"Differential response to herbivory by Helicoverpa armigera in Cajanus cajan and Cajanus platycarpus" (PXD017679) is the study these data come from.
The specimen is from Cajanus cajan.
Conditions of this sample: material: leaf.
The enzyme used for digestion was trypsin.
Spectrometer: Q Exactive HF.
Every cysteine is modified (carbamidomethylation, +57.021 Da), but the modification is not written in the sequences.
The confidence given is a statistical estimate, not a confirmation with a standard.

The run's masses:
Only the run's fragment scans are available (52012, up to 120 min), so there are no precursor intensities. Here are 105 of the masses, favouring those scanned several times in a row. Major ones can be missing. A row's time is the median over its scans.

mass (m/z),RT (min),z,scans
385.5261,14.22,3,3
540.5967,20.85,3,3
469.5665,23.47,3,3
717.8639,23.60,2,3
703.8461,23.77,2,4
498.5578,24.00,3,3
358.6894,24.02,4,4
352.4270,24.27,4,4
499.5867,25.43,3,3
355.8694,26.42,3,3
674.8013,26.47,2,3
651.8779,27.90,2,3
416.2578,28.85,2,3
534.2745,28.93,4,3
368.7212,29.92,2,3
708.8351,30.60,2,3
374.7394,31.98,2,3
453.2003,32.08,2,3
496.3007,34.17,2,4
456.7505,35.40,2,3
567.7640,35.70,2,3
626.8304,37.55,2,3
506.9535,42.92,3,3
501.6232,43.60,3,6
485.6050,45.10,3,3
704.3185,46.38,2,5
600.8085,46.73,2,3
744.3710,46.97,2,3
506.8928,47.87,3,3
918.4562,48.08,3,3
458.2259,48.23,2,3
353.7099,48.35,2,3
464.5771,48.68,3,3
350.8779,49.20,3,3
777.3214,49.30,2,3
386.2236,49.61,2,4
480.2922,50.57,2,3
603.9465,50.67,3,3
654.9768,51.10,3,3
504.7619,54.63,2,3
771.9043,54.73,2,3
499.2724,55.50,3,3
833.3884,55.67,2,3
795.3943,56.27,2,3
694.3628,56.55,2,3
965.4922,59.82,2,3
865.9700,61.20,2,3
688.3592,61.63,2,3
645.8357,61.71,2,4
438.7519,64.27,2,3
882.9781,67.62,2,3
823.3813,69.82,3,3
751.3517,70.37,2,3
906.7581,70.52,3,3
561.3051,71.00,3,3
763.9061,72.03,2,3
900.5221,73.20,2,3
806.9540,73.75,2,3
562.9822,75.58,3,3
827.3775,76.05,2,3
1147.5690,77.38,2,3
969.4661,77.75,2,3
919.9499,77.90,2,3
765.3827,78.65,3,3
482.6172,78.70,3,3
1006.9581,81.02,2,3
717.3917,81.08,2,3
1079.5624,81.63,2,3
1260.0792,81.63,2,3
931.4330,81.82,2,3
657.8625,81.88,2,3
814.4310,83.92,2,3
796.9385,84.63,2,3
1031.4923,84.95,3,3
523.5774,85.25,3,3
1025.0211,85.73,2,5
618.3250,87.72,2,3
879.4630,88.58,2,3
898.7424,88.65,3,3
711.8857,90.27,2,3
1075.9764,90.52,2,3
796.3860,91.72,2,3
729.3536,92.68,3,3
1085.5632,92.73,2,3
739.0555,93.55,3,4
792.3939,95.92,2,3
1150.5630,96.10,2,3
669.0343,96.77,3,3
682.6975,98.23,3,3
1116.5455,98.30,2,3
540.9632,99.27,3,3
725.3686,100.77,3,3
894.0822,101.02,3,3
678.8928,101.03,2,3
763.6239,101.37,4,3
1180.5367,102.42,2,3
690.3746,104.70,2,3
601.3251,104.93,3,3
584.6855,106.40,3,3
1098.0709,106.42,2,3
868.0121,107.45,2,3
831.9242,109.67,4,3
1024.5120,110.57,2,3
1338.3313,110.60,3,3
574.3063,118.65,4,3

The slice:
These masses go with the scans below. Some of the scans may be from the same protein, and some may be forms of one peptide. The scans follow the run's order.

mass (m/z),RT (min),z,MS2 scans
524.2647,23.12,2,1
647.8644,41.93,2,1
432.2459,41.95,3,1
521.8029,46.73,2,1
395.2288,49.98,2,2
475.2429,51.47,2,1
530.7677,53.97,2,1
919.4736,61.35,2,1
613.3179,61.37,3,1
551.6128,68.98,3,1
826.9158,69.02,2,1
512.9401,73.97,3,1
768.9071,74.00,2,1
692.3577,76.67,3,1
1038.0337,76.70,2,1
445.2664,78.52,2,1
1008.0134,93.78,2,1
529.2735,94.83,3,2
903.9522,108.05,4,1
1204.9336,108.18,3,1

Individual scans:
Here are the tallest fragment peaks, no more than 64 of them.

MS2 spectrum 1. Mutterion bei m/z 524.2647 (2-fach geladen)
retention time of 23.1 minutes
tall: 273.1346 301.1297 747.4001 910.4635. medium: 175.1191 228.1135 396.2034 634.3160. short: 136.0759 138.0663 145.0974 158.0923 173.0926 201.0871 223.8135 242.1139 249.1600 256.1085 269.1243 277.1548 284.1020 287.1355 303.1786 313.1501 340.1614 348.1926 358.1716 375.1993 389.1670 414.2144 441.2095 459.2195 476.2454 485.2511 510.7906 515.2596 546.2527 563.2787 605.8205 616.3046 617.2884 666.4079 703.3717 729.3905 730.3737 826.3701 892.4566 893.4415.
Call: HYLASTAER (secure)
Protein: PsbP C-terminal domain-containing protein (KK1_044990, A0A151QUT0)
Peak assignments:
m/z 136.0759: immonium Y
m/z 145.0974: TA-CO internal
m/z 158.0923: y1-NH3
m/z 173.0926: TA internal
m/z 175.1191: y1
m/z 201.0871: AE internal
m/z 249.1600: YL-CO internal
m/z 273.1346: a2
m/z 277.1548: YL internal
m/z 287.1355: y2-NH3
m/z 301.1297: b2
m/z 348.1926: YLA internal
m/z 358.1716: y3-NH3
m/z 375.1993: y3
m/z 389.1670: STAE internal
m/z 396.2034: b3-H2O
m/z 414.2144: b3
m/z 459.2195: y4-NH3
m/z 476.2454: y4
m/z 485.2511: b4
m/z 515.2596: prec-H2O++
m/z 546.2527: y5-NH3
m/z 563.2787: y5
m/z 616.3046: y6-H2O
m/z 617.2884: y6-NH3
m/z 634.3160: y6
m/z 729.3905: y7-H2O
m/z 730.3737: y7-NH3
m/z 747.4001: y7
m/z 892.4566: y8-H2O
m/z 893.4415: y8-NH3
m/z 910.4635: y8

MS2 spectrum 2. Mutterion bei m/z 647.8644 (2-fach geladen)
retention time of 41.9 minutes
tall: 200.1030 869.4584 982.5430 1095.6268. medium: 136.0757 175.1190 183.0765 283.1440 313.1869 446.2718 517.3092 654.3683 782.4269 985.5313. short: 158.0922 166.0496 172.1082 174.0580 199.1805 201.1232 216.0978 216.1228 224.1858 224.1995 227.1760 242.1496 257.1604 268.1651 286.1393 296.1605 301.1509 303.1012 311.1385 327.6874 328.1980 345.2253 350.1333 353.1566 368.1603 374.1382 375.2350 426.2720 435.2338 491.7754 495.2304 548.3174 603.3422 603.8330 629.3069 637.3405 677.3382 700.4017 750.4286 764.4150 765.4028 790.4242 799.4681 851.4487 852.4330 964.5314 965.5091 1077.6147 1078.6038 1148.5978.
Call: AQLLSQHAASIR (secure)
Protein: glyoxylate reductase (NADP(+)) (KK1_000365, A0A151SH67)
Peak assignments:
m/z 158.0922: y1-NH3
m/z 172.1082: a2
m/z 175.1190: y1
m/z 183.0765: b2-NH3
m/z 199.1805: LL-CO internal
m/z 200.1030: b2
m/z 201.1232: LS internal
m/z 216.0978: SQ internal
m/z 227.1760: LL internal
m/z 242.1496: QL internal
m/z 296.1605: b3-NH3
m/z 313.1869: b3
m/z 327.6874: y6++
m/z 353.1566: SQH internal
m/z 375.2350: y3
m/z 426.2720: b4
m/z 435.2338: y8++
m/z 446.2718: y4
m/z 491.7754: y9++
m/z 517.3092: y5
m/z 548.3174: y10++
m/z 603.3422: y11-H2O++
m/z 603.8330: y11-NH3++
m/z 637.3405: y6-NH3
m/z 654.3683: y6
m/z 764.4150: y7-H2O
m/z 765.4028: y7-NH3
m/z 782.4269: y7
m/z 851.4487: y8-H2O
m/z 852.4330: y8-NH3
m/z 869.4584: y8
m/z 964.5314: y9-H2O
m/z 965.5091: y9-NH3
m/z 982.5430: y9
m/z 1077.6147: y10-H2O
m/z 1078.6038: y10-NH3
m/z 1095.6268: y10

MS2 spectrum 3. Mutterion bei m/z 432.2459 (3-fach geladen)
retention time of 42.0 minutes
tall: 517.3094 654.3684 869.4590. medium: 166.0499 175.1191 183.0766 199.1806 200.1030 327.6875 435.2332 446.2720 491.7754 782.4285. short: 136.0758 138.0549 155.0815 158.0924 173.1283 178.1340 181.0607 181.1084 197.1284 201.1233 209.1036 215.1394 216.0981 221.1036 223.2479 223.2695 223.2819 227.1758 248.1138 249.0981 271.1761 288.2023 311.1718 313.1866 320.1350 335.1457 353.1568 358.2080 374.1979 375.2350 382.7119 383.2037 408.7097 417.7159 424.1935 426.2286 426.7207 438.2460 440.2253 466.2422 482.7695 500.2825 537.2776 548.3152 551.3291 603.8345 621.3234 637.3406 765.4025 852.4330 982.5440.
The same neutral mass as scan 2, in a different charge state and at about the same time. The peaks in common include scan 2's y6, y6++, y7, y8, y8++, y9, y9++ and y10++.
Call: AQLLSQHAASIR (secure)
Protein: glyoxylate reductase (NADP(+)) (KK1_000365, A0A151SH67)
Peak assignments:
m/z 158.0924: y1-NH3
m/z 173.1283: LS-CO internal
m/z 175.1191: y1
m/z 181.1084: HA-CO internal
m/z 183.0766: b2-NH3
m/z 199.1806: LL-CO internal
m/z 200.1030: b2
m/z 201.1233: LS internal
m/z 209.1036: HA internal
m/z 216.0981: SQ internal
m/z 227.1758: LL internal
m/z 271.1761: y2-NH3
m/z 288.2023: y2
m/z 313.1866: b3
m/z 327.6875: y6++
m/z 335.1457: SQH-H2O internal
m/z 353.1568: SQH internal
m/z 358.2080: y3-NH3
m/z 375.2350: y3
m/z 382.7119: y7-H2O++
m/z 383.2037: y7-NH3++
m/z 424.1935: SQHA internal
m/z 426.2286: y8-H2O++
m/z 426.7207: y8-NH3++
m/z 435.2332: y8++
m/z 446.2720: y4
m/z 466.2422: LSQH internal
m/z 482.7695: y9-H2O++
m/z 491.7754: y9++
m/z 500.2825: y5-NH3
m/z 517.3094: y5
m/z 548.3152: y10++
m/z 603.8345: y11-NH3++
m/z 637.3406: y6-NH3
m/z 654.3684: y6
m/z 765.4025: y7-NH3
m/z 782.4285: y7
m/z 852.4330: y8-NH3
m/z 869.4590: y8
m/z 982.5440: y9

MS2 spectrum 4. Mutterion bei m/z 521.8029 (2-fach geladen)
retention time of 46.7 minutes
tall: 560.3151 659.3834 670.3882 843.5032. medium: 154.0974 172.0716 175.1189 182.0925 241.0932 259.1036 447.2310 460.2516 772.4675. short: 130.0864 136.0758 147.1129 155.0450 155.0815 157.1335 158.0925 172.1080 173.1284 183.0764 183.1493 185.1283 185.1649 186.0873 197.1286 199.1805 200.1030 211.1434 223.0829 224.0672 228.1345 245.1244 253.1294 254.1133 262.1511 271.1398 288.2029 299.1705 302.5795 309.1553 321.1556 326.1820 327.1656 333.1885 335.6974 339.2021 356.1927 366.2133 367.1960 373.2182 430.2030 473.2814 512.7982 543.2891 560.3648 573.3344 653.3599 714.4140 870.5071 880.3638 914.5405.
Call: QAALVLNASR (secure)
Protein: Calcium-transporting ATPase (KK1_022565, A0A151TPC2)
Peak assignments:
m/z 157.1335: AL-CO internal
m/z 158.0925: y1-NH3
m/z 172.1080: a2
m/z 175.1189: y1
m/z 182.0925: b2-H2O
m/z 183.0764: b2-NH3
m/z 185.1283: AL internal
m/z 186.0873: NA internal
m/z 200.1030: b2
m/z 228.1345: LN internal
m/z 245.1244: y2-NH3
m/z 253.1294: b3-H2O
m/z 254.1133: b3-NH3
m/z 262.1511: y2
m/z 271.1398: b3
m/z 299.1705: LNA internal
m/z 333.1885: y3
m/z 366.2133: b4-H2O
m/z 367.1960: b4-NH3
m/z 430.2030: y4-NH3
m/z 447.2310: y4
m/z 512.7982: prec-H2O++
m/z 543.2891: y5-NH3
m/z 560.3151: y5
m/z 659.3834: y6
m/z 772.4675: y7
m/z 843.5032: y8
m/z 914.5405: y9
Looks chimeric with: GNSLPLSPTR, 2+, precursor 521.29. Ions: b2 172.0716, b3 259.1036, y3 373.2182, y4 460.2516, y5 573.3344, y6 670.3882, y8 870.5071

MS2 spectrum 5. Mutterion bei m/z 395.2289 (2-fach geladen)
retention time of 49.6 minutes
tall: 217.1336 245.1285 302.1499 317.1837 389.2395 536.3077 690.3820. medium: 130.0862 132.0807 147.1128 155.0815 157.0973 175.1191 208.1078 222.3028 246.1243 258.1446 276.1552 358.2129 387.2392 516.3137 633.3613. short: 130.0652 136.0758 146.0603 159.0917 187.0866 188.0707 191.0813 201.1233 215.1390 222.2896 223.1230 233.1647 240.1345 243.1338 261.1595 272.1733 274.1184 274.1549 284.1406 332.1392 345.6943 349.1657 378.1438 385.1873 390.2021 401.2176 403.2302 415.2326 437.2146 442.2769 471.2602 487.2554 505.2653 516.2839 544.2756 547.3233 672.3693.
Call: VGPFLEK (secure)
Protein: PsbP C-terminal domain-containing protein (KK1_044990, A0A151QUT0)
Peak assignments:
m/z 130.0862: y1-NH3
m/z 147.1128: y1
m/z 155.0815: GP internal
m/z 157.0973: b2
m/z 215.1390: LE-CO internal
m/z 217.1336: PF-CO internal
m/z 233.1647: FL-CO internal
m/z 243.1338: LE internal
m/z 245.1285: PF internal
m/z 258.1446: y2-H2O
m/z 261.1595: FL internal
m/z 276.1552: y2
m/z 302.1499: GPF internal
m/z 317.1837: y5++
m/z 345.6943: y6++
m/z 358.2129: PFL internal
m/z 389.2395: y3
m/z 390.2021: FLE internal
m/z 401.2176: b4
m/z 415.2326: GPFL internal
m/z 487.2554: PFLE internal
m/z 536.3077: y4
m/z 633.3613: y5
m/z 672.3693: y6-H2O
m/z 690.3820: y6

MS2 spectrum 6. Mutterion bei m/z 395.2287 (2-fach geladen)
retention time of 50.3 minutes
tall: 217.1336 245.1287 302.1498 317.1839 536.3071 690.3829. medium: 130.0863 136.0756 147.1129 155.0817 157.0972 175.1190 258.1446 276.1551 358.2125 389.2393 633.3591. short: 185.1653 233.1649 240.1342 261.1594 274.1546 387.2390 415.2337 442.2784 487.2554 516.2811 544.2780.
The same precursor as scan 5. Recurring here: that scan's b2, y1, y2, y3, y4, y5, y5++ and y6.
Call: VGPFLEK (secure)
Protein: PsbP C-terminal domain-containing protein (KK1_044990, A0A151QUT0)
Peak assignments:
m/z 130.0863: y1-NH3
m/z 147.1129: y1
m/z 155.0817: GP internal
m/z 157.0972: b2
m/z 217.1336: PF-CO internal
m/z 233.1649: FL-CO internal
m/z 245.1287: PF internal
m/z 258.1446: y2-H2O
m/z 261.1594: FL internal
m/z 276.1551: y2
m/z 302.1498: GPF internal
m/z 317.1839: y5++
m/z 358.2125: PFL internal
m/z 389.2393: y3
m/z 415.2337: GPFL internal
m/z 487.2554: PFLE internal
m/z 536.3071: y4
m/z 633.3591: y5
m/z 690.3829: y6

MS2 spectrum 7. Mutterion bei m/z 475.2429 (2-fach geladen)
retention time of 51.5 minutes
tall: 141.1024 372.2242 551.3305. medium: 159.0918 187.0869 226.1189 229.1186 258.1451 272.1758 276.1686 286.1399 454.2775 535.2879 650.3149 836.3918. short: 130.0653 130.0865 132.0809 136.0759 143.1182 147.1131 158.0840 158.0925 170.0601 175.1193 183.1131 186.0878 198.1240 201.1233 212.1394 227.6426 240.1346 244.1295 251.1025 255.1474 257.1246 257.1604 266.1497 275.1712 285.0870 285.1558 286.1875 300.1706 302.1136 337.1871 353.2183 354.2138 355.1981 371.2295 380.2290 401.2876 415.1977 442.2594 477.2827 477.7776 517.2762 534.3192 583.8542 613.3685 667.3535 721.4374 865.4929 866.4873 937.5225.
Call: LWDYPQK (secure)
Protein: glyoxylate reductase (NADP(+)) (KK1_000365, A0A151SH67)
Peak assignments:
m/z 130.0865: y1-NH3
m/z 136.0759: immonium Y
m/z 147.1131: y1
m/z 159.0918: immonium W
m/z 257.1604: y2-H2O
m/z 258.1451: y2-NH3
m/z 272.1758: a2
m/z 275.1712: y2
m/z 300.1706: b2
m/z 354.2138: y3-H2O
m/z 355.1981: y3-NH3
m/z 372.2242: y3
m/z 415.1977: b3
m/z 517.2762: y4-H2O
m/z 535.2879: y4
m/z 650.3149: y5
m/z 836.3918: y6

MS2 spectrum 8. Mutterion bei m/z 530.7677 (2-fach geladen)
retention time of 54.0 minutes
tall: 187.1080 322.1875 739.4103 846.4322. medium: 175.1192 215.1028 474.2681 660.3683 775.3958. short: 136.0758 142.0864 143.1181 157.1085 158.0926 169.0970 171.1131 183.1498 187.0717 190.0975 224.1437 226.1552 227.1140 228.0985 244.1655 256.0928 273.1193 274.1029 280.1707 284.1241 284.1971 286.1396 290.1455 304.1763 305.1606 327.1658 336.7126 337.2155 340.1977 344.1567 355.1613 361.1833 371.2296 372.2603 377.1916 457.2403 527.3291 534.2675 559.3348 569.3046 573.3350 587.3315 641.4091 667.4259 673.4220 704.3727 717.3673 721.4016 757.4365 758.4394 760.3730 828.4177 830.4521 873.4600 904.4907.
Call: DVADSVLADR (secure)
Protein: PsbP C-terminal domain-containing protein (KK1_044990, A0A151QUT0)
Peak assignments:
m/z 157.1085: y1-H2O
m/z 158.0926: y1-NH3
m/z 175.1192: y1
m/z 187.0717: AD internal
m/z 187.1080: a2
m/z 215.1028: b2
m/z 256.0928: ADS-H2O internal
m/z 273.1193: y2-NH3
m/z 274.1029: ADS internal
m/z 286.1396: b3
m/z 290.1455: y2
m/z 344.1567: y3-NH3
m/z 361.1833: y3
m/z 457.2403: y4-NH3
m/z 474.2681: y4
m/z 573.3350: y5
m/z 660.3683: y6
m/z 775.3958: y7
m/z 828.4177: y8-H2O
m/z 846.4322: y8
Looks chimeric with: GLLSRPDFR, 2+, precursor 530.80. Ions: b2 171.1131, b3 284.1971, y2 322.1875, b4 371.2296, b5 527.3291, y4 534.2675, b7 739.4103

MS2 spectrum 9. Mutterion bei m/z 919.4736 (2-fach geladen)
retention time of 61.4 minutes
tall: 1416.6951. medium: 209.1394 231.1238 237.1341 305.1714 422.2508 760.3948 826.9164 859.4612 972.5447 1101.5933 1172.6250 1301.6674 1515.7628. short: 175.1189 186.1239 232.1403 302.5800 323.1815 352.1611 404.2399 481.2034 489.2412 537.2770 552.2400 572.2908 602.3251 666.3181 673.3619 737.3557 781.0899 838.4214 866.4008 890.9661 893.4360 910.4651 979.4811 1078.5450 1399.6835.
Call: GKHVDEAELVSALQEGR (secure)
Protein: glyoxylate reductase (NADP(+)) (KK1_000365, A0A151SH67)
Peak assignments:
m/z 175.1189: y1
m/z 186.1239: b2
m/z 209.1394: HV-CO internal
m/z 232.1403: y2
m/z 237.1341: HV internal
m/z 305.1714: b3-H2O
m/z 323.1815: b3
m/z 352.1611: HVD internal
m/z 404.2399: b4-H2O
m/z 422.2508: b4
m/z 481.2034: HVDE internal
m/z 489.2412: y4
m/z 537.2770: b5
m/z 602.3251: y5
m/z 666.3181: b6
m/z 673.3619: y6
m/z 737.3557: b7
m/z 760.3948: y7
m/z 826.9164: y15++
m/z 859.4612: y8
m/z 866.4008: b8
m/z 890.9661: y16++
m/z 910.4651: prec-H2O++
m/z 972.5447: y9
m/z 979.4811: b9
m/z 1078.5450: b10
m/z 1101.5933: y10
m/z 1172.6250: y11
m/z 1301.6674: y12
m/z 1416.6951: y13
m/z 1515.7628: y14

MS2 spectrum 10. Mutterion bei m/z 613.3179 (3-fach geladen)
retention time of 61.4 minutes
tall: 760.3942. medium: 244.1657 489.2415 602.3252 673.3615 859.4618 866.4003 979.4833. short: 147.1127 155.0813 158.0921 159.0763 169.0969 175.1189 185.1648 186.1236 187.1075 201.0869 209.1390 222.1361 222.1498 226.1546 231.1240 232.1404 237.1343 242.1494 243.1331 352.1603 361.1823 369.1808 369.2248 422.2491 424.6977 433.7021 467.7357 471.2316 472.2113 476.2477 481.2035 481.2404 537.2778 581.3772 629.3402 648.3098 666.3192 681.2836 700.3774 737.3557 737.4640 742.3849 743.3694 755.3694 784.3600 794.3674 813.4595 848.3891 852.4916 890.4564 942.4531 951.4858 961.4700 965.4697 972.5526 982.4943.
The same neutral mass as scan 9, at another charge and at about the same time. Recurring here: scan 9's y1, y2, y4, y5, y6, y7, y8 and y9.
Call: GKHVDEAELVSALQEGR (secure)
Protein: glyoxylate reductase (NADP(+)) (KK1_000365, A0A151SH67)
Peak assignments:
m/z 158.0921: y1-NH3
m/z 159.0763: SA internal
m/z 169.0969: b2-NH3
m/z 175.1189: y1
m/z 186.1236: b2
m/z 187.1075: VS internal
m/z 201.0869: EA internal
m/z 209.1390: HV-CO internal
m/z 232.1404: y2
m/z 237.1343: HV internal
m/z 242.1494: LQ internal
m/z 243.1331: EL internal
m/z 352.1603: HVD internal
m/z 361.1823: y3
m/z 369.1808: b7++
m/z 422.2491: b4
m/z 424.6977: b8-H2O++
m/z 433.7021: b8++
m/z 471.2316: y4-H2O
m/z 472.2113: y4-NH3
m/z 481.2035: HVDE internal
m/z 481.2404: b9-H2O++
m/z 489.2415: y4
m/z 537.2778: b5
m/z 602.3252: y5
m/z 648.3098: b6-H2O
m/z 666.3192: b6
m/z 673.3615: y6
m/z 737.3557: b7
m/z 742.3849: y7-H2O
m/z 743.3694: y7-NH3
m/z 760.3942: y7
m/z 848.3891: b8-H2O
m/z 859.4618: y8
m/z 866.4003: b8
m/z 951.4858: a9
m/z 961.4700: b9-H2O
m/z 972.5526: y9
m/z 979.4833: b9

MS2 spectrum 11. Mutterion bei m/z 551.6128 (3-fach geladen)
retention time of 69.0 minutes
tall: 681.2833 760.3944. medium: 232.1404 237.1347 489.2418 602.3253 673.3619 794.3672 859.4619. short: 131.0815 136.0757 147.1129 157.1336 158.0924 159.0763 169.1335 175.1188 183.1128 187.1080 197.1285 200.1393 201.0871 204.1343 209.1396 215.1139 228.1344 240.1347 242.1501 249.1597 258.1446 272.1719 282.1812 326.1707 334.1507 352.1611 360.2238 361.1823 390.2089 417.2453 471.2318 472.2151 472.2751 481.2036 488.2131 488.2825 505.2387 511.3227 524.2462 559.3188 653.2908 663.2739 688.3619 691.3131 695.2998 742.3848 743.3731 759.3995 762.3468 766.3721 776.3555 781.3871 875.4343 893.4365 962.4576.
Relative to scan 10, the neutral mass is about 185.12 Da lighter. The peaks in common include that scan's y1, y2, y3, y4, y5, y6, y7 and y8. Moved by the same mass: that scan's b4 to 237.1347 (b2 here), b5 to 352.1611 (b3 here), b6 to 481.2036 (b4 here), b8 to 681.2833 (b6 here), b9 to 794.3672 (b7 here).
Call: HVDEAELVSALQEGR (secure)
Protein: glyoxylate reductase (NADP(+)) (KK1_000365, A0A151SH67)
Peak assignments:
m/z 131.0815: SA-CO internal
m/z 158.0924: y1-NH3
m/z 159.0763: SA internal
m/z 175.1188: y1
m/z 187.1080: VS internal
m/z 201.0871: EA internal
m/z 209.1396: a2
m/z 215.1139: y2-NH3
m/z 232.1404: y2
m/z 237.1347: b2
m/z 240.1347: VSA-H2O internal
m/z 242.1501: LQ internal
m/z 258.1446: VSA internal
m/z 334.1507: b3-H2O
m/z 352.1611: b3
m/z 361.1823: y3
m/z 471.2318: y4-H2O
m/z 472.2151: y4-NH3
m/z 481.2036: b4
m/z 489.2418: y4
m/z 602.3253: y5
m/z 653.2908: a6
m/z 663.2739: b6-H2O
m/z 673.3619: y6
m/z 681.2833: b6
m/z 742.3848: y7-H2O
m/z 743.3731: y7-NH3
m/z 760.3944: y7
m/z 766.3721: a7
m/z 776.3555: b7-H2O
m/z 794.3672: b7
m/z 859.4619: y8
m/z 893.4365: b8
m/z 962.4576: b9-H2O

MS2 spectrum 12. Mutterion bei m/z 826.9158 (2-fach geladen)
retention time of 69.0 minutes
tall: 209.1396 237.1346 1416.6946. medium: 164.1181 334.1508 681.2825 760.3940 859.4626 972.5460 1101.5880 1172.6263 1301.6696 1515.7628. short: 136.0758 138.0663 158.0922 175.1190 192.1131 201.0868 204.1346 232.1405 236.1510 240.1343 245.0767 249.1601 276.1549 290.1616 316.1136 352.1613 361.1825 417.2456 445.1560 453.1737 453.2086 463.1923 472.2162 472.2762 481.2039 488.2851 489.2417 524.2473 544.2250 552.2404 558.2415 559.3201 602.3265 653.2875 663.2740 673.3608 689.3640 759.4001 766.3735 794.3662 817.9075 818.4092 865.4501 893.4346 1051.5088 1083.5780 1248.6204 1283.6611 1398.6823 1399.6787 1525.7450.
Same neutral mass as scan 11, at another charge and at about the same time. Recurring here: scan 11's y1, y2, y3, y4, y5, y6, y7 and y8.
Call: HVDEAELVSALQEGR (secure)
Protein: glyoxylate reductase (NADP(+)) (KK1_000365, A0A151SH67)
Peak assignments:
m/z 158.0922: y1-NH3
m/z 175.1190: y1
m/z 201.0868: EA internal
m/z 209.1396: a2
m/z 232.1405: y2
m/z 237.1346: b2
m/z 245.0767: DE internal
m/z 316.1136: DEA internal
m/z 334.1508: b3-H2O
m/z 352.1613: b3
m/z 361.1825: y3
m/z 445.1560: DEAE internal
m/z 453.2086: a4
m/z 463.1923: b4-H2O
m/z 472.2162: y4-NH3
m/z 481.2039: b4
m/z 489.2417: y4
m/z 524.2473: a5
m/z 552.2404: b5
m/z 602.3265: y5
m/z 653.2875: a6
m/z 663.2740: b6-H2O
m/z 673.3608: y6
m/z 681.2825: b6
m/z 760.3940: y7
m/z 766.3735: a7
m/z 794.3662: b7
m/z 817.9075: prec-H2O++
m/z 818.4092: prec-NH3++
m/z 859.4626: y8
m/z 893.4346: b8
m/z 972.5460: y9
m/z 1051.5088: b10
m/z 1083.5780: y10-H2O
m/z 1101.5880: y10
m/z 1172.6263: y11
m/z 1283.6611: y12-H2O
m/z 1301.6696: y12
m/z 1398.6823: y13-H2O
m/z 1399.6787: y13-NH3
m/z 1416.6946: y13
m/z 1515.7628: y14

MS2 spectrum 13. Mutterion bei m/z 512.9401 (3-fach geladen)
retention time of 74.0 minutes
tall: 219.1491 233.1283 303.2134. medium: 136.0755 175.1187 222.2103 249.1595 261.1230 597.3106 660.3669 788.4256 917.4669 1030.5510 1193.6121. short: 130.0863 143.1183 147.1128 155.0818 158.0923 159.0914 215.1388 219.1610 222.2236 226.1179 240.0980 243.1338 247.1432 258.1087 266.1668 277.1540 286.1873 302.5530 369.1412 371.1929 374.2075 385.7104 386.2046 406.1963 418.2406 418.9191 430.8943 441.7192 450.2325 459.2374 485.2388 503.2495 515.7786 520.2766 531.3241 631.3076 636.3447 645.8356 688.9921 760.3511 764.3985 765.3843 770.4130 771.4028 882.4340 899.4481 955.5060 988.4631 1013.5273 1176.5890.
Call: VFPYLEQELDKR (secure)
Protein: glyoxylate reductase (NADP(+)) (KK1_000365, A0A151SH67)
Peak assignments:
m/z 136.0755: immonium Y
m/z 158.0923: y1-NH3
m/z 175.1187: y1
m/z 215.1388: LE-CO internal
m/z 219.1491: a2
m/z 233.1283: PY-CO internal
m/z 240.0980: EQ-H2O internal
m/z 243.1338: LE internal
m/z 247.1432: b2
m/z 249.1595: YL-CO internal
m/z 258.1087: EQ internal
m/z 261.1230: PY internal
m/z 266.1668: y4++
m/z 277.1540: YL internal
m/z 286.1873: y2-NH3
m/z 303.2134: y2
m/z 371.1929: LEQ internal
m/z 374.2075: PYL internal
m/z 385.7104: y6-H2O++
m/z 386.2046: y6-NH3++
m/z 406.1963: YLE internal
m/z 418.2406: y3
m/z 430.8943: y10+++
m/z 450.2325: y7-H2O++
m/z 459.2374: y7++
m/z 503.2495: PYLE internal
m/z 515.7786: y8++
m/z 531.3241: y4
m/z 597.3106: y9++
m/z 631.3076: PYLEQ internal
m/z 645.8356: y10++
m/z 660.3669: y5
m/z 760.3511: PYLEQE internal
m/z 770.4130: y6-H2O
m/z 771.4028: y6-NH3
m/z 788.4256: y6
m/z 899.4481: y7-H2O
m/z 917.4669: y7
m/z 1013.5273: y8-NH3
m/z 1030.5510: y8
m/z 1176.5890: y9-NH3
m/z 1193.6121: y9

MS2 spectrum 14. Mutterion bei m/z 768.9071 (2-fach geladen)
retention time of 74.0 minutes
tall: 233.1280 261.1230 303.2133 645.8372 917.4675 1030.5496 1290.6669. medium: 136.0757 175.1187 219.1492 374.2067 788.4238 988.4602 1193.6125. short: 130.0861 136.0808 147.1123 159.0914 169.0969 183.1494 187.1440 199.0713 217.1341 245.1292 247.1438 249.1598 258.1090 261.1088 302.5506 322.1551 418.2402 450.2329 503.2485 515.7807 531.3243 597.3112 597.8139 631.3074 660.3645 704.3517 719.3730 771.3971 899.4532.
Same neutral mass as scan 13, in a different charge state and at about the same time. Shared peaks include that scan's y5, y6, y7, y8, y8++, y9, y9++ and y10++.
Call: VFPYLEQELDKR (secure)
Protein: glyoxylate reductase (NADP(+)) (KK1_000365, A0A151SH67)
Peak assignments:
m/z 136.0757: immonium Y
m/z 175.1187: y1
m/z 217.1341: FP-CO internal
m/z 219.1492: a2
m/z 233.1280: PY-CO internal
m/z 245.1292: FP internal
m/z 247.1438: b2
m/z 258.1090: EQ internal
m/z 261.1230: PY internal
m/z 303.2133: y2
m/z 374.2067: PYL internal
m/z 418.2402: y3
m/z 450.2329: y7-H2O++
m/z 503.2485: PYLE internal
m/z 515.7807: y8++
m/z 531.3243: y4
m/z 597.3112: y9++
m/z 597.8139: y9++ isotope
m/z 631.3074: PYLEQ internal
m/z 645.8372: y10++
m/z 660.3645: y5
m/z 719.3730: y11++
m/z 771.3971: y6-NH3
m/z 788.4238: y6
m/z 899.4532: y7-H2O
m/z 917.4675: y7
m/z 1030.5496: y8
m/z 1193.6125: y9
m/z 1290.6669: y10

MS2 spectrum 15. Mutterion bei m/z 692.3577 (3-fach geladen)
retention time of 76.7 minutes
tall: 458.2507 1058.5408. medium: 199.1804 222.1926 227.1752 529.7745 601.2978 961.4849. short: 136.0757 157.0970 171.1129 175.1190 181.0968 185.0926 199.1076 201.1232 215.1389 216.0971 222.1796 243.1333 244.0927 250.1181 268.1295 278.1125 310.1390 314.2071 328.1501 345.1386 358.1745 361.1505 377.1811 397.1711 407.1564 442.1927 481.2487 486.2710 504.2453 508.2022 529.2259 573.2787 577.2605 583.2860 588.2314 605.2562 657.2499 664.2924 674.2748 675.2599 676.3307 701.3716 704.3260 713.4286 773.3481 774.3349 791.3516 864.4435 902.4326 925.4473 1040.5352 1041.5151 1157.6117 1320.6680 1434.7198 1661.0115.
Call: LLSPTENYVPPYKDPWR (secure)
Protein: PsbP C-terminal domain-containing protein (KK1_044990, A0A151QUT0)
Peak assignments:
m/z 136.0757: immonium Y
m/z 157.0970: SP-CO internal
m/z 171.1129: PT-CO internal
m/z 175.1190: y1
m/z 181.0968: PT-H2O internal
m/z 185.0926: SP internal
m/z 199.1076: PT internal
m/z 199.1804: a2
m/z 201.1232: LS internal
m/z 216.0971: EN-CO internal
m/z 227.1752: b2
m/z 244.0927: EN internal
m/z 250.1181: NY-CO internal
m/z 278.1125: NY internal
m/z 310.1390: PTE-H2O internal
m/z 314.2071: b3
m/z 328.1501: PTE internal
m/z 345.1386: TEN internal
m/z 358.1745: PPY internal
m/z 377.1811: NYV internal
m/z 407.1564: ENY internal
m/z 442.1927: PTEN internal
m/z 458.2507: y3
m/z 481.2487: y7++
m/z 486.2710: PPYK internal
m/z 504.2453: PYKD internal
m/z 508.2022: TENY internal
m/z 529.7745: y8++
m/z 573.2787: y4
m/z 601.2978: PPYKD internal
m/z 605.2562: PTENY internal
m/z 701.3716: y5
m/z 704.3260: PTENYV internal
m/z 864.4435: y6
m/z 961.4849: y7
m/z 1040.5352: y8-H2O
m/z 1041.5151: y8-NH3
m/z 1058.5408: y8
m/z 1157.6117: y9
m/z 1320.6680: y10
m/z 1434.7198: y11

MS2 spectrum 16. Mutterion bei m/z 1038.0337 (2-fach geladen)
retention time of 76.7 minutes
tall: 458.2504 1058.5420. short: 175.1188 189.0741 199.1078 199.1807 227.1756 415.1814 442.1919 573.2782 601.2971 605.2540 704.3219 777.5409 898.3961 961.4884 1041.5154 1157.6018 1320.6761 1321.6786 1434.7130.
Same neutral mass as scan 15, at another charge and at about the same time. Recurring here: scan 15's y1, y3, y4, y7, y8, y9, y10 and y11.
Call: LLSPTENYVPPYKDPWR (secure)
Protein: PsbP C-terminal domain-containing protein (KK1_044990, A0A151QUT0)
Peak assignments:
m/z 175.1188: y1
m/z 199.1078: PT internal
m/z 199.1807: a2
m/z 227.1756: b2
m/z 415.1814: SPTE internal
m/z 442.1919: PTEN internal
m/z 458.2504: y3
m/z 573.2782: y4
m/z 601.2971: PPYKD internal
m/z 605.2540: PTENY internal
m/z 704.3219: PTENYV internal
m/z 961.4884: y7
m/z 1041.5154: y8-NH3
m/z 1058.5420: y8
m/z 1157.6018: y9
m/z 1320.6761: y10
m/z 1321.6786: y10 isotope
m/z 1434.7130: y11

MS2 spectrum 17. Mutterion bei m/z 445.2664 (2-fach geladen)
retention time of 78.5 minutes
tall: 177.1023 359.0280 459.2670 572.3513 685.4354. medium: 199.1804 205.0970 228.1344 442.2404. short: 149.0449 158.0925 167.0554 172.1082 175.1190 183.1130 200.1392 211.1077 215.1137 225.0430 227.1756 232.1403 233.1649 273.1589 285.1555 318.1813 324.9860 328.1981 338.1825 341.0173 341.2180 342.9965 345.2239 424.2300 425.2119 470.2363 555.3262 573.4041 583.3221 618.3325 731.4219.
Call: GFLINIGR (secure)
Protein: glyoxylate reductase (NADP(+)) (KK1_000365, A0A151SH67)
Peak assignments:
m/z 158.0925: y1-NH3
m/z 175.1190: y1
m/z 177.1023: a2
m/z 199.1804: LI-CO internal
m/z 200.1392: IN-CO internal
m/z 205.0970: b2
m/z 215.1137: y2-NH3
m/z 227.1756: LI internal
m/z 228.1344: IN internal
m/z 232.1403: y2
m/z 285.1555: NIG internal
m/z 318.1813: b3
m/z 328.1981: y3-NH3
m/z 341.2180: LIN internal
m/z 345.2239: y3
m/z 442.2404: y4-NH3
m/z 459.2670: y4
m/z 555.3262: y5-NH3
m/z 572.3513: y5
m/z 685.4354: y6

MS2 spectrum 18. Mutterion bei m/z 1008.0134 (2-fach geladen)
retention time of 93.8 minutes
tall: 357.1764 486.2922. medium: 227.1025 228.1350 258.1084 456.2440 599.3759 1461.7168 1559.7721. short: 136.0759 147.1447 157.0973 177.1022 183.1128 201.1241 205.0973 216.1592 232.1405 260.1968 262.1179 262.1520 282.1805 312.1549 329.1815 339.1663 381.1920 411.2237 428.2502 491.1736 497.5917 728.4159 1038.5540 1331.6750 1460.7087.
Call: VGAEVVECACVIELPELK (secure)
Protein: adenine phosphoribosyltransferase (KK1_013509, A0A151TJK9)
Peak assignments:
m/z 157.0973: b2
m/z 227.1025: PE internal
m/z 228.1350: b3
m/z 258.1084: GAE internal
m/z 260.1968: y2
m/z 329.1815: a4
m/z 339.1663: b4-H2O
m/z 357.1764: b4
m/z 428.2502: a5
m/z 456.2440: b5
m/z 486.2922: y4
m/z 491.1736: CACV internal
m/z 599.3759: y5
m/z 728.4159: y6
m/z 1331.6750: y11
m/z 1460.7087: y12
m/z 1559.7721: y13

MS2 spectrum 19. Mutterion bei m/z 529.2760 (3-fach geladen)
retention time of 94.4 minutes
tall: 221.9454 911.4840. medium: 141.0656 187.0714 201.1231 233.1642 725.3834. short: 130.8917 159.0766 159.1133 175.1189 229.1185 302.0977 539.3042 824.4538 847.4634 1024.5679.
Call: GEDIFISVWNLHR (secure)
Protein: Cytochrome P450 97B2 (KK1_030731, A0A151RYK1)
Peak assignments:
m/z 159.0766: a2
m/z 175.1189: y1
m/z 187.0714: b2
m/z 201.1231: IS internal
m/z 229.1185: DI internal
m/z 302.0977: b3
m/z 539.3042: y4
m/z 725.3834: y5
m/z 824.4538: y6
m/z 911.4840: y7
m/z 1024.5679: y8

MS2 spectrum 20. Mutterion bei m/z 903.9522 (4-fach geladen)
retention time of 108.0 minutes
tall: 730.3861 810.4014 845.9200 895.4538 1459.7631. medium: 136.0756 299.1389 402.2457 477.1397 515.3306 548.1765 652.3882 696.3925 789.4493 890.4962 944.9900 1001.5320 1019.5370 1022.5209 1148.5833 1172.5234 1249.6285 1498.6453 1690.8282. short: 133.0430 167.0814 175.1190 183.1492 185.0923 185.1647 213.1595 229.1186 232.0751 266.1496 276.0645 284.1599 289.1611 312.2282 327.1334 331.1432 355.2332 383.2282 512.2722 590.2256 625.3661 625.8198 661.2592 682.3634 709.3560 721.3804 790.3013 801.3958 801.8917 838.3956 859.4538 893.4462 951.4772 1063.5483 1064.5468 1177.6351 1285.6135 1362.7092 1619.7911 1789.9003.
Call: YYPSVVELASNCDILVVACPLTEETHHIINR (secure)
Protein: glyoxylate reductase (NADP(+)) (KK1_000365, A0A151SH67)
Peak assignments:
m/z 133.0430: immonium C(cam)
m/z 136.0756: immonium Y
m/z 167.0814: PS-H2O internal
m/z 175.1190: y1
m/z 185.0923: PS internal
m/z 185.1647: LV-CO internal
m/z 213.1595: LV internal
m/z 229.1186: VE internal
m/z 232.0751: AC internal
m/z 266.1496: PSV-H2O internal
m/z 276.0645: CD internal
m/z 284.1599: PSV internal
m/z 289.1611: y2
m/z 299.1389: a2
m/z 312.2282: LVV internal
m/z 327.1334: b2
m/z 331.1432: VAC internal
m/z 383.2282: PSVV internal
m/z 402.2457: y3
m/z 477.1397: SNCD internal
m/z 512.2722: PSVVE internal
m/z 515.3306: y4
m/z 652.3882: y5
m/z 709.3560: b6
m/z 721.3804: y12-H2O++
m/z 730.3861: y12++
m/z 789.4493: y6
m/z 801.3958: y13-H2O++
m/z 801.8917: y13-NH3++
m/z 810.4014: y13++
m/z 838.3956: b7
m/z 845.9200: y14++
m/z 890.4962: y7
m/z 895.4538: y15++
m/z 944.9900: y16++
m/z 951.4772: b8
m/z 1001.5320: y17++
m/z 1019.5370: y8
m/z 1022.5209: b9
m/z 1148.5833: y9
m/z 1249.6285: y10
m/z 1362.7092: y11
m/z 1459.7631: y12
m/z 1498.6453: b13
m/z 1619.7911: y13
m/z 1690.8282: y14
m/z 1789.9003: y15

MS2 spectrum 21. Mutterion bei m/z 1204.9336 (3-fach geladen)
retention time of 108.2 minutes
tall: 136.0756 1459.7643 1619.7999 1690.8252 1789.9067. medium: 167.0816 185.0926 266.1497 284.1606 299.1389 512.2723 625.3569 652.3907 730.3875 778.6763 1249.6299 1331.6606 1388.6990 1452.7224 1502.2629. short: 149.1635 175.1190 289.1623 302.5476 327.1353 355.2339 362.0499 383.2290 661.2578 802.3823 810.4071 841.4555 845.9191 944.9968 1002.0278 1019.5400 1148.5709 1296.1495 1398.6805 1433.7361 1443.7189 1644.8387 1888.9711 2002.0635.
The same neutral mass as scan 20, at another charge and at about the same time. Shared peaks include scan 20's y12, y12++, y13, y13++, y14, y14++, y15 and y16++.
Call: YYPSVVELASNCDILVVACPLTEETHHIINR (secure)
Protein: glyoxylate reductase (NADP(+)) (KK1_000365, A0A151SH67)
Peak assignments:
m/z 136.0756: immonium Y
m/z 167.0816: PS-H2O internal
m/z 175.1190: y1
m/z 185.0926: PS internal
m/z 266.1497: PSV-H2O internal
m/z 284.1606: PSV internal
m/z 289.1623: y2
m/z 299.1389: a2
m/z 327.1353: b2
m/z 383.2290: PSVV internal
m/z 512.2723: PSVVE internal
m/z 625.3569: PSVVEL internal
m/z 652.3907: y5
m/z 730.3875: y12++
m/z 810.4071: y13++
m/z 845.9191: y14++
m/z 944.9968: y16++
m/z 1019.5400: y8
m/z 1249.6299: y10
m/z 1296.1495: y22++
m/z 1331.6606: y23++
m/z 1443.7189: y25-H2O++
m/z 1452.7224: y25++
m/z 1459.7643: y12
m/z 1502.2629: y26++
m/z 1619.7999: y13
m/z 1690.8252: y14
m/z 1789.9067: y15
m/z 1888.9711: y16
m/z 2002.0635: y17

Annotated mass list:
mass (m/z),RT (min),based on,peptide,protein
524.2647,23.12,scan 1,HYLASTAER,PsbP C-terminal domain-containing protein (A0A151QUT0)
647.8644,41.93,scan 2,AQLLSQHAASIR,glyoxylate reductase (NADP(+)) (A0A151SH67)
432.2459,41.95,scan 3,AQLLSQHAASIR,glyoxylate reductase (NADP(+)) (A0A151SH67)
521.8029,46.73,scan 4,QAALVLNASR,Calcium-transporting ATPase (A0A151TPC2)
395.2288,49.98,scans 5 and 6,VGPFLEK,PsbP C-terminal domain-containing protein (A0A151QUT0)
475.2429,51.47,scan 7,LWDYPQK,glyoxylate reductase (NADP(+)) (A0A151SH67)
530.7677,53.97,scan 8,DVADSVLADR,PsbP C-terminal domain-containing protein (A0A151QUT0)
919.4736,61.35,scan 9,GKHVDEAELVSALQEGR,glyoxylate reductase (NADP(+)) (A0A151SH67)
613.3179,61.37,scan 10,GKHVDEAELVSALQEGR,glyoxylate reductase (NADP(+)) (A0A151SH67)
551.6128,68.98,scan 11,HVDEAELVSALQEGR,glyoxylate reductase (NADP(+)) (A0A151SH67)
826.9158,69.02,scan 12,HVDEAELVSALQEGR,glyoxylate reductase (NADP(+)) (A0A151SH67)
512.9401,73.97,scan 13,VFPYLEQELDKR,glyoxylate reductase (NADP(+)) (A0A151SH67)
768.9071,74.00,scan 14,VFPYLEQELDKR,glyoxylate reductase (NADP(+)) (A0A151SH67)
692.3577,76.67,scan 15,LLSPTENYVPPYKDPWR,PsbP C-terminal domain-containing protein (A0A151QUT0)
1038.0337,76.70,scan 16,LLSPTENYVPPYKDPWR,PsbP C-terminal domain-containing protein (A0A151QUT0)
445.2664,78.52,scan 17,GFLINIGR,glyoxylate reductase (NADP(+)) (A0A151SH67)
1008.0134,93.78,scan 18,VGAEVVECACVIELPELK,adenine phosphoribosyltransferase (A0A151TJK9)
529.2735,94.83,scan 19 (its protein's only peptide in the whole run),GEDIFISVWNLHR,Cytochrome P450 97B2 (A0A151RYK1) (rests on one peptide)
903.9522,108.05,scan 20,YYPSVVELASNCDILVVACPLTEETHHIINR,glyoxylate reductase (NADP(+)) (A0A151SH67)
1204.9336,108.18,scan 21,YYPSVVELASNCDILVVACPLTEETHHIINR,glyoxylate reductase (NADP(+)) (A0A151SH67)

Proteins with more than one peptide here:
- Scans 1, 5, 6, 8, 15 and 16: 4 peptides of PsbP C-terminal domain-containing protein (KK1_044990, A0A151QUT0). These scans cover residues 177-186, 238-246, 265-271 and 278-294 of its 296 residues.
- Scans 2, 3, 7, 9, 10, 11, 12, 13, 14, 17, 20 and 21: 7 peptides of glyoxylate reductase (NADP(+)) (KK1_000365, A0A151SH67). These scans cover residues 12-23, 29-47, 185-215 and 225-249 of its 313 residues.